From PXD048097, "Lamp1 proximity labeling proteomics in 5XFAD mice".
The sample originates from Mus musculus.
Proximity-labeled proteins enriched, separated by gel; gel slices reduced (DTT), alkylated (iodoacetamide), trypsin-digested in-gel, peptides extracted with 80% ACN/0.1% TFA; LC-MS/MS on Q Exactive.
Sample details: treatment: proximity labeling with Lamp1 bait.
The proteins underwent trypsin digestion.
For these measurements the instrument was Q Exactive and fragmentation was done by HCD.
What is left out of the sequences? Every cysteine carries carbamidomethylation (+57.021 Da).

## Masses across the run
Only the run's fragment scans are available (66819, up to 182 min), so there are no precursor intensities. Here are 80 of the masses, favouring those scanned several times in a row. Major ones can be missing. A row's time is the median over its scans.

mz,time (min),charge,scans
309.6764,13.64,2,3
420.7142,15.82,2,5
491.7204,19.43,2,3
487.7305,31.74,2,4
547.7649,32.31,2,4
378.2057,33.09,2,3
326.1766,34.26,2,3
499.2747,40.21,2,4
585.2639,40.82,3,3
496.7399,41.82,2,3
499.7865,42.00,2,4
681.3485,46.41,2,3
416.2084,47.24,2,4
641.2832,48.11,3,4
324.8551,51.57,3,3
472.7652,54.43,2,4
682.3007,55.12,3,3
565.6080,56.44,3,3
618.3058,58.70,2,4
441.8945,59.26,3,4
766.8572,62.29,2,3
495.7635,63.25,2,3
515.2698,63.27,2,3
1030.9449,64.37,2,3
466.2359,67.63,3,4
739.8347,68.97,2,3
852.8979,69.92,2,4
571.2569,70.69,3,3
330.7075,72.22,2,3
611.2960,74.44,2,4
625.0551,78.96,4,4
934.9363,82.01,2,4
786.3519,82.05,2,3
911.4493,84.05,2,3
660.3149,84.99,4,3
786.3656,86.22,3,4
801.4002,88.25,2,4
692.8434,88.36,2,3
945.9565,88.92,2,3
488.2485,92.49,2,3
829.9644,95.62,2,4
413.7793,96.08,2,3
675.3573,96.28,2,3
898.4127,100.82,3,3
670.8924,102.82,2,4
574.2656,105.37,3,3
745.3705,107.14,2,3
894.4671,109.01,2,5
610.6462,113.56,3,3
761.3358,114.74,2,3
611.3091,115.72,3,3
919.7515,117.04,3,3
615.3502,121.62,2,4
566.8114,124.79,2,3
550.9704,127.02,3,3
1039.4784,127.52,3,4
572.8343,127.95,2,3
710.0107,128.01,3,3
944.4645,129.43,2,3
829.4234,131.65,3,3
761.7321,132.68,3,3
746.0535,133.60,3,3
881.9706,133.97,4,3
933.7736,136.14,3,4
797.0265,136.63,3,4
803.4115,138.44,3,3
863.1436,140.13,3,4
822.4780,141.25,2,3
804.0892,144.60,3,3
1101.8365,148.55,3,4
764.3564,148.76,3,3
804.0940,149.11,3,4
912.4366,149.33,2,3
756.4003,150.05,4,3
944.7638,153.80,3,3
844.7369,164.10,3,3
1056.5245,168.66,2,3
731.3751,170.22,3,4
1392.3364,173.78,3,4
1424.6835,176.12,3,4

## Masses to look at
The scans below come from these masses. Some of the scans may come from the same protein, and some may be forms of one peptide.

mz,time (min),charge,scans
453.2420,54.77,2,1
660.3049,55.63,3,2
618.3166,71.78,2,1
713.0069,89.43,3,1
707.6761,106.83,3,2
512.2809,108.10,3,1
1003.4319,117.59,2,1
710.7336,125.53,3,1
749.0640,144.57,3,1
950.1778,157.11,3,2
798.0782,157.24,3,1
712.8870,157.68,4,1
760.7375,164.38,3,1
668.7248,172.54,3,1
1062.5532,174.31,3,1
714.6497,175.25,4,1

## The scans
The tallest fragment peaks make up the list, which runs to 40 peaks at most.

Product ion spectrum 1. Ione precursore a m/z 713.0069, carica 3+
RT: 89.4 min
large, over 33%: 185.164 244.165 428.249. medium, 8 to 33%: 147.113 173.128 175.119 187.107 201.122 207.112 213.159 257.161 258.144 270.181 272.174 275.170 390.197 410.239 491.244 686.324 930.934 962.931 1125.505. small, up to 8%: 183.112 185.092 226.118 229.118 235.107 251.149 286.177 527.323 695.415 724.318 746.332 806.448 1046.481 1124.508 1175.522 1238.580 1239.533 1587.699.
Fragment ions:
| m/z | ion |
|---|---|
| 147.11 | y1 |
| 185.16 | a2 |
| 187.11 | int VS |
| 207.11 | int SF-CO |
| 213.16 | b2 |
| 235.11 | int SF |
| 257.16 | y2-H2O |
| 258.14 | y2-NH3 |
| 270.18 | b3 |
| 275.17 | y2 |
| 390.20 | y3 |
| 491.24 | y4 |
| 724.32 | y12++ |
| 930.93 | y17-CH4SO++ |
| 962.93 | y17++ |
| 1239.53 | y10 |
First choice: VIGVSSFHAM[Oxidation]AEQCITDQK (0.90)

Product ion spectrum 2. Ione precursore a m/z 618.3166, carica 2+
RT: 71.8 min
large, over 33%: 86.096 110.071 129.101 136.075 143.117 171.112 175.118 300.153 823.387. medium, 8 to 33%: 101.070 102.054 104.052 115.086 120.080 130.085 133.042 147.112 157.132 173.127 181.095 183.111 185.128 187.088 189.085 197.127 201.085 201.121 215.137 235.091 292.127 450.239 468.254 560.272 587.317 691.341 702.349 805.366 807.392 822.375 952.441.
Fragment ions: none
First choice: no reliable match

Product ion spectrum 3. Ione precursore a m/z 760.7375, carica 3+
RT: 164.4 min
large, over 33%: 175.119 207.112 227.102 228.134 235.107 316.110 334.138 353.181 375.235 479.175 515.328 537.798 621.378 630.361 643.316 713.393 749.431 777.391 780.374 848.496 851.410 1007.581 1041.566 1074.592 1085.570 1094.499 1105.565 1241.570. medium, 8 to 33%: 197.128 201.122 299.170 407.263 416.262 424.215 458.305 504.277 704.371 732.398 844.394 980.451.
Fragment ions:
| m/z | ion |
|---|---|
| 175.12 | y1 |
| 228.13 | b3 |
| 299.17 | b4 |
| 416.26 | y3 |
| 515.33 | y4 |
| 630.36 | y5 |
| 713.39 | y6-CH4SO |
| 777.39 | y6 |
| 1041.57 | y9-CH4SO |
| 1105.57 | y9 |
First choice: GVAALQNNFFITNLM[Oxidation]DVLQR (0.90)
Likely interfering peptide: YAEDIFGELFNEAHSFSFR (3+, m/z 760.35): b2 235.11, b4 479.18, y5 643.32, y6 780.37, y7 851.41, y8 980.45, y9 1094.50, y10 1241.57

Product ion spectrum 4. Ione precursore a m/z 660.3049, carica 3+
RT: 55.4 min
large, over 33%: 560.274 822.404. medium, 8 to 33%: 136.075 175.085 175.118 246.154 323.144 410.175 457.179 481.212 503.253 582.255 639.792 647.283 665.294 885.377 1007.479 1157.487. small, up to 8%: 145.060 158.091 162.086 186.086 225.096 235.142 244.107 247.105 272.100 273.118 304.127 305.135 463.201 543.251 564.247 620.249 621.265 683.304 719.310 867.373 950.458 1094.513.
Fragment ions: none
First choice: unidentified

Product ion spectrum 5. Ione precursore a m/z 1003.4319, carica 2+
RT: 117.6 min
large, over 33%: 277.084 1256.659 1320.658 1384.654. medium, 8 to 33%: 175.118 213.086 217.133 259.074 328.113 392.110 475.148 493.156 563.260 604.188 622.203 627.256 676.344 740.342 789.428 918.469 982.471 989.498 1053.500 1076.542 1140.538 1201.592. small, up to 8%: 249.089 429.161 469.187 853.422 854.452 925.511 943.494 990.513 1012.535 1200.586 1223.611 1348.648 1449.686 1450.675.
Fragment ions:
| m/z | ion |
|---|---|
| 175.12 | y1 |
| 213.09 | b2-CH4SO |
| 249.09 | a2 |
| 259.07 | b2-H2O |
| 277.08 | b2 |
| 328.11 | b3-CH4SO |
| 392.11 | b3 |
| 429.16 | b4-CH4SO |
| 469.19 | y3 |
| 475.15 | b4-H2O |
| 493.16 | b4 |
| 604.19 | b5-H2O |
| 622.20 | b5 |
| 627.26 | y5 |
| 740.34 | y6 |
| 853.42 | y7 |
| 982.47 | y8 |
| 1053.50 | y9 |
| 1140.54 | y10 |
| 1384.65 | y12 |
First choice: M[Oxidation]EDTEPFSAELLSAM[Dioxidation]MR (0.45); else M[Oxidation]EDTEPFSAELLSAMM[Dioxidation]R (0.45)
Same sequence; the site is what is uncertain.

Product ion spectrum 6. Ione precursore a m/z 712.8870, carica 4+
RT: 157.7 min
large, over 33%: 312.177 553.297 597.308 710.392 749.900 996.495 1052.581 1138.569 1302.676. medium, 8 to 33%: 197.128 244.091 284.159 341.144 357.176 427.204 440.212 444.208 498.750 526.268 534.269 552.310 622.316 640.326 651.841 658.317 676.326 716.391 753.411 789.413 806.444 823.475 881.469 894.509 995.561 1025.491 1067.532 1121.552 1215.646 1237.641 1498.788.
Fragment ions:
| m/z | ion |
|---|---|
| 197.13 | int PV |
| 244.09 | int EN |
| 284.16 | int PVS |
| 312.18 | y2 |
| 341.14 | int PEN |
| 357.18 | int LQD |
| 427.20 | y3 |
| 440.21 | int PENV |
| 444.21 | int SLQD |
| 526.27 | y4 |
| 553.30 | b5 |
| 597.31 | y5 |
| 622.32 | b6-H2O |
| 640.33 | b6 |
| 651.84 | y12++ |
| 710.39 | y6 |
| 749.90 | y14++ |
| 753.41 | b7 |
| 806.44 | y15++ |
| 823.48 | y7 |
| 881.47 | b8 |
| 894.51 | y8 |
| 995.56 | y9 |
| 996.50 | b9 |
| 1052.58 | y10 |
| 1067.53 | b10 |
| 1121.55 | b11-NH3 |
| 1138.57 | b11 |
| 1215.65 | y11 |
| 1237.64 | b12 |
| 1302.68 | y12 |
| 1498.79 | y14 |
First choice: IPENVSLQDAAVLPVSYGTAILAVDHR (0.95)

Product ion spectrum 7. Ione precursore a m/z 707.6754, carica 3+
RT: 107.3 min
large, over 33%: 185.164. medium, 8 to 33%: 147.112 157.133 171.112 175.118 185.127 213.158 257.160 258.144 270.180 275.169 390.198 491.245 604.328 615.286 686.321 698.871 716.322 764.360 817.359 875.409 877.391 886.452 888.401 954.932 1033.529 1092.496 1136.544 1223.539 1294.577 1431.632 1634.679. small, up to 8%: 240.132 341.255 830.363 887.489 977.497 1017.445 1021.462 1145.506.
Compared with scan 1, this peptide measures about 15.99 Da lighter. Shared peaks include scan 1's b2, b3, y1, y2, y3 and y4. Shifted by that mass, divided by the ion's charge: that scan's y10 to 1223.54, y12++ to 716.32, y17++ to 954.93.
Fragment ions:
| m/z | ion |
|---|---|
| 147.11 | y1 |
| 171.11 | int IG |
| 185.16 | a2 |
| 213.16 | b2 |
| 257.16 | y2-H2O |
| 258.14 | y2-NH3 |
| 270.18 | b3 |
| 275.17 | y2 |
| 390.20 | y3 |
| 491.25 | y4 |
| 604.33 | y5 |
| 716.32 | y12++ |
| 764.36 | y6 |
| 954.93 | y17++ |
| 1021.46 | y8 |
| 1092.50 | y9 |
| 1223.54 | y10 |
| 1294.58 | y11 |
| 1431.63 | y12 |
First choice: VIGVSSFHAMAEQCITDQK (0.99)

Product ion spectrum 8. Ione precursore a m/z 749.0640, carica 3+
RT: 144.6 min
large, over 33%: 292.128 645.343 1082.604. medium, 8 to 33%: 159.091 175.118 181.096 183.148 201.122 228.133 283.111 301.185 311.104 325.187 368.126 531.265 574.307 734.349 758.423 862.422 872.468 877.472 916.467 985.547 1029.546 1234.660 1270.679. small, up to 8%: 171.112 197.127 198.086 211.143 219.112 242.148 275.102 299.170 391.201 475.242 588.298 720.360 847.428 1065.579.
Fragment ions:
| m/z | ion |
|---|---|
| 159.09 | immonium W |
| 171.11 | int GI |
| 175.12 | y1 |
| 183.15 | int PL-CO |
| 211.14 | int PL |
| 228.13 | int QV |
| 242.15 | int IQ |
| 275.10 | b2-NH3 |
| 292.13 | b2 |
| 299.17 | int QGI |
| 325.19 | int PLN |
| 391.20 | b3 |
| 475.24 | y3 |
| 574.31 | y4 |
| 645.34 | y5 |
| 734.35 | b7 |
| 758.42 | y6 |
| 847.43 | b8 |
| 872.47 | y7 |
| 985.55 | y8 |
| 1065.58 | y9-NH3 |
| 1082.60 | y9 |
| 1270.68 | y11 |
First choice: YQVSAQGIQSTPLNLAVNWR (0.99)
Likely interfering peptide: M[Oxidation]YGVLPWNAFPGK (2+, m/z 748.37): y3 301.19, b2 311.10, b3 368.13, y8 916.47, y9 1029.55

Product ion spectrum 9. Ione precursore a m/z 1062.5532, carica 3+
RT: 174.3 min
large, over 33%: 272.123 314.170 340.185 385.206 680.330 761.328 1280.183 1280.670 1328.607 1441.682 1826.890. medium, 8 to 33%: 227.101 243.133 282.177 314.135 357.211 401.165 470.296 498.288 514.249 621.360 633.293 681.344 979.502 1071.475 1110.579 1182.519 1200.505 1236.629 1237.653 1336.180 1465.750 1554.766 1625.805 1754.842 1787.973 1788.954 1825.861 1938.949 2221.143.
Fragment ions:
| m/z | ion |
|---|---|
| 227.10 | int EP |
| 243.13 | int LE |
| 272.12 | int AEA |
| 282.18 | int PLA |
| 314.17 | b3 |
| 340.19 | int LEP |
| 357.21 | a4 |
| 385.21 | b4 |
| 470.30 | a5 |
| 498.29 | b5 |
| 621.36 | int PELPLA |
| 680.33 | y5 |
| 1071.48 | y8 |
| 1110.58 | y19++ |
| 1200.51 | y9 |
| 1280.18 | y22++ |
| 1328.61 | y10 |
| 1336.18 | y23-NH3++ |
| 1441.68 | y11 |
| 1554.77 | y12 |
| 1625.81 | y13 |
| 1754.84 | y14 |
| 1825.86 | y15 |
| 1938.95 | y16 |
First choice: LAEALEPELPLALAEAILKEEFDTEFQR (0.90)

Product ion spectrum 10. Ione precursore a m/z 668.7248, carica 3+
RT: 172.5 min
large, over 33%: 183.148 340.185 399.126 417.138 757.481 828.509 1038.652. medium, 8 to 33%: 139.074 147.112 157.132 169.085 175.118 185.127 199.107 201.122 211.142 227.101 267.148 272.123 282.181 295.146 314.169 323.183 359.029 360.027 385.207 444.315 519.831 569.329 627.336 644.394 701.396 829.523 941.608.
Relative to scan 9, the neutral mass is about 1181.49 Da lighter. The peaks in common include that scan's b3 and b4. Shifted by that mass, divided by the ion's charge: that scan's y13 to 444.32 (y4 here), y16 to 757.48 (y7 here), y19++ to 519.83 (y10++ here).
Fragment ions:
| m/z | ion |
|---|---|
| 147.11 | y1 |
| 157.13 | a2 |
| 185.13 | b2 |
| 272.12 | int AEA |
| 282.18 | int PLA |
| 314.17 | b3 |
| 340.19 | int LEP |
| 385.21 | b4 |
| 444.32 | y4 |
| 519.83 | y10++ |
| 627.34 | b6 |
| 644.39 | y6 |
| 757.48 | y7 |
| 828.51 | y8 |
| 941.61 | y9 |
| 1038.65 | y10 |
First choice: LAEALEPELPLALAEAILK (0.99)

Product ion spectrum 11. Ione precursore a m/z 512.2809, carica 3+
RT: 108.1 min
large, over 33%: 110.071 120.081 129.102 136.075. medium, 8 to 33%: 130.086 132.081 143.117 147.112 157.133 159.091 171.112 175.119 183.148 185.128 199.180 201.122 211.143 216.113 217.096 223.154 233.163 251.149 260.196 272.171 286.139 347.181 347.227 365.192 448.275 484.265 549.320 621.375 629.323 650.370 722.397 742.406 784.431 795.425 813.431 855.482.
Fragment ions:
| m/z | ion |
|---|---|
| 110.07 | immonium H |
| 120.08 | immonium F |
| 129.10 | y1-H2O |
| 130.09 | y1-NH3 |
| 136.08 | immonium Y |
| 147.11 | y1 |
| 183.15 | int PL-CO |
| 201.12 | int SI |
| 211.14 | int PL |
| 223.15 | a2 |
| 251.15 | b2 |
| 260.20 | y2 |
| 347.18 | b3-H2O |
| 347.23 | y3 |
| 365.19 | b3 |
| 448.28 | y4 |
| 549.32 | y5 |
| 650.37 | y6 |
| 722.40 | b6 |
| 795.43 | y7-H2O |
| 813.43 | y7 |
First choice: HINFPLYTTTSIK (0.99)

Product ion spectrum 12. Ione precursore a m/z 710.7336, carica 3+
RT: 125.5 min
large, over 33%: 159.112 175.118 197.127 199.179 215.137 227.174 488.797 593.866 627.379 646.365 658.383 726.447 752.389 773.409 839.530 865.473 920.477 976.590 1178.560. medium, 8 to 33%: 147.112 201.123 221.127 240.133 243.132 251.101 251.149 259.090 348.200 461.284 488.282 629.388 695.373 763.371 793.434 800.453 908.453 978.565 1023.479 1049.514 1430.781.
Fragment ions:
| m/z | ion |
|---|---|
| 147.11 | y1 |
| 197.13 | y3++ |
| 199.18 | a2 |
| 227.17 | b2 |
| 695.37 | y6 |
| 752.39 | y7 |
| 865.47 | y8 |
| 978.57 | y9 |
| 1430.78 | y13 |
First choice: LLESEKPNLQILGTNSFVK (0.90)

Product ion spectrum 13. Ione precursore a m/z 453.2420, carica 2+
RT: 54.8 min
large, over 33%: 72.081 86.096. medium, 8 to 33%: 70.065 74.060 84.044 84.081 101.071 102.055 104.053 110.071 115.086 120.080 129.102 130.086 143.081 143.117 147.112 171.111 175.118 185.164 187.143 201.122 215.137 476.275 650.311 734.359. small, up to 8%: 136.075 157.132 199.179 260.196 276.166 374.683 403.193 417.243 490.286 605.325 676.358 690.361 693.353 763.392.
Fragment ions:
| m/z | ion |
|---|---|
| 74.06 | immonium T |
| 84.04 | immonium E-H2O |
| 84.08 | immonium K-NH3 |
| 86.10 | immonium L/I |
| 102.06 | immonium E |
| 115.09 | a2 |
| 129.10 | y1-H2O |
| 130.09 | y1-NH3 |
| 143.08 | b2 |
| 147.11 | y1 |
| 260.20 | y2 |
| 490.29 | y4 |
| 650.31 | y5 |
| 763.39 | y6 |
First choice: AALCTELK (0.99)

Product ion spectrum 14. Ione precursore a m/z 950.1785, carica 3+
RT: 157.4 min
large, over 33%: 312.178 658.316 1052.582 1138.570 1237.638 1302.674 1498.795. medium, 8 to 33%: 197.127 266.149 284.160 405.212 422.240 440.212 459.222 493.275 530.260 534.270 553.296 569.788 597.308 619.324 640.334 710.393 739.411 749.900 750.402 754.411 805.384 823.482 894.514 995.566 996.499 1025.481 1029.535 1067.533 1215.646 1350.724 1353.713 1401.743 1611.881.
The same neutral mass as scan 6, at another charge and at about the same time. Shared peaks include scan 6's y7, y8, y9, y10, y11, y12, y14 and y14++.
Fragment ions:
| m/z | ion |
|---|---|
| 197.13 | int PV |
| 266.15 | int PVS-H2O |
| 284.16 | int PVS |
| 312.18 | y2 |
| 440.21 | int PENV |
| 553.30 | b5 |
| 597.31 | y5 |
| 640.33 | b6 |
| 710.39 | y6 |
| 749.90 | y14++ |
| 750.40 | y14++ isotope |
| 823.48 | y7 |
| 894.51 | y8 |
| 995.57 | y9 |
| 996.50 | b9 |
| 1052.58 | y10 |
| 1067.53 | b10 |
| 1138.57 | b11 |
| 1215.65 | y11 |
| 1237.64 | b12 |
| 1302.67 | y12 |
| 1350.72 | b13 |
| 1401.74 | y13 |
| 1498.80 | y14 |
| 1611.88 | y15 |
First choice: IPENVSLQDAAVLPVSYGTAILAVDHR (0.70); else PIENVSLQDAAVLPVSYGTAILAVDHR (0.25)
The order of two neighbouring residues is in doubt.

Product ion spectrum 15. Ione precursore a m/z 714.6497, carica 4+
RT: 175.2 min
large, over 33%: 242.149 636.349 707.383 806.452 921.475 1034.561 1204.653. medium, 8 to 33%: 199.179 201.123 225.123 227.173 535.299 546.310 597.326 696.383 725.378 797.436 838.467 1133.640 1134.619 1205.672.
Fragment ions:
| m/z | ion |
|---|---|
| 201.12 | int TV |
| 225.12 | b2-NH3 |
| 242.15 | b2 |
| 535.30 | y4 |
| 597.33 | int PGETVL |
| 636.35 | y5 |
| 707.38 | y6 |
| 725.38 | b7 |
| 806.45 | y7 |
| 838.47 | b8 |
| 921.48 | y8 |
| 1034.56 | y9 |
| 1133.64 | y10 |
| 1204.65 | y11 |
First choice: IQPGETVLVTAAAGATGLAVIDVATNVFR via the M+1 peak (0.90)

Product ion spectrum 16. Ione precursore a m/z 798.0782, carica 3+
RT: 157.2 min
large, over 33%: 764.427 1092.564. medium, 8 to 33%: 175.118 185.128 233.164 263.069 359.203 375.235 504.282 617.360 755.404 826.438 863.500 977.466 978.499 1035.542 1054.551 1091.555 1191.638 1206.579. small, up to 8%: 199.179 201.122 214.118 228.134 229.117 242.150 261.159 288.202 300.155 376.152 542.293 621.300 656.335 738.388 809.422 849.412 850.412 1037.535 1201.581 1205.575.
Fragment ions:
| m/z | ion |
|---|---|
| 175.12 | y1 |
| 185.13 | b2 |
| 201.12 | int SL |
| 214.12 | int VN |
| 229.12 | int ID |
| 233.16 | int FL-CO |
| 242.15 | b3 |
| 261.16 | int FL |
| 263.07 | int DM[Oxidation] |
| 288.20 | y2 |
| 300.16 | int AID |
| 375.24 | y3 |
| 376.15 | int IDM[Oxidation] |
| 504.28 | y4 |
| 542.29 | b7 |
| 617.36 | y5 |
| 656.34 | b8 |
| 755.40 | b9 |
| 764.43 | y6 |
| 809.42 | b10-NH3 |
| 826.44 | b10 |
| 863.50 | y7 |
| 1035.54 | y9 |
| 1037.54 | b12-NH3 |
| 1054.55 | b12 |
| 1092.56 | y10 |
| 1191.64 | y11 |
| 1201.58 | b13 |
First choice: LAGSGGVNVAIDM[Oxidation]VGGDVFLESLR (0.99)

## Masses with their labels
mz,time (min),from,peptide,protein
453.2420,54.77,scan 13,AALCTELK,Cryzl2
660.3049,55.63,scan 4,not assigned,-
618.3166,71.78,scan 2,not assigned,-
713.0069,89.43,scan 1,VIGVSSFHAM[Oxidation]AEQCITDQK,Cryzl2
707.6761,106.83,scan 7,VIGVSSFHAMAEQCITDQK,Cryzl2
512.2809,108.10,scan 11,HINFPLYTTTSIK,Mtnd5
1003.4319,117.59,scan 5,M[Oxidation]EDTEPFSAELLSAM[Dioxidation]MR (site uncertain),Gnao1
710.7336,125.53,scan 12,LLESEKPNLQILGTNSFVK,Efr3b
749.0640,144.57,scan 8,YQVSAQGIQSTPLNLAVNWR,Sgip1
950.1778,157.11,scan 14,IPENVSLQDAAVLPVSYGTAILAVDHR (uncertain),"Cryzl2, if the peptide is right"
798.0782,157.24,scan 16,LAGSGGVNVAIDM[Oxidation]VGGDVFLESLR,Cryzl2
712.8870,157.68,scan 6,IPENVSLQDAAVLPVSYGTAILAVDHR,Cryzl2
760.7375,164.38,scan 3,GVAALQNNFFITNLM[Oxidation]DVLQR,Trim2
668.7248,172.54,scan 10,LAEALEPELPLALAEAILK,Selenoo
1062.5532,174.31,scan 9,LAEALEPELPLALAEAILKEEFDTEFQR,Selenoo
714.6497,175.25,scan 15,IQPGETVLVTAAAGATGLAVIDVATNVFR via the M+1 peak,Cryzl2

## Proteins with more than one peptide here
- Scans 1, 6, 7, 13, 15 and 16: 5 peptides of Quinone oxidoreductase-like protein 2 (Cryzl2, Q3UNZ8). These scans cover residues 29-36, 109-127, 132-158, 161-189 and 228-251 of its 350 residues. Scan 14 may belong here too.
- Scans 9 and 10: 2 peptides of Protein adenylyltransferase SelO, mitochondrial (Selenoo, Q9DBC0). These scans cover residues 392-419 of its 667 residues.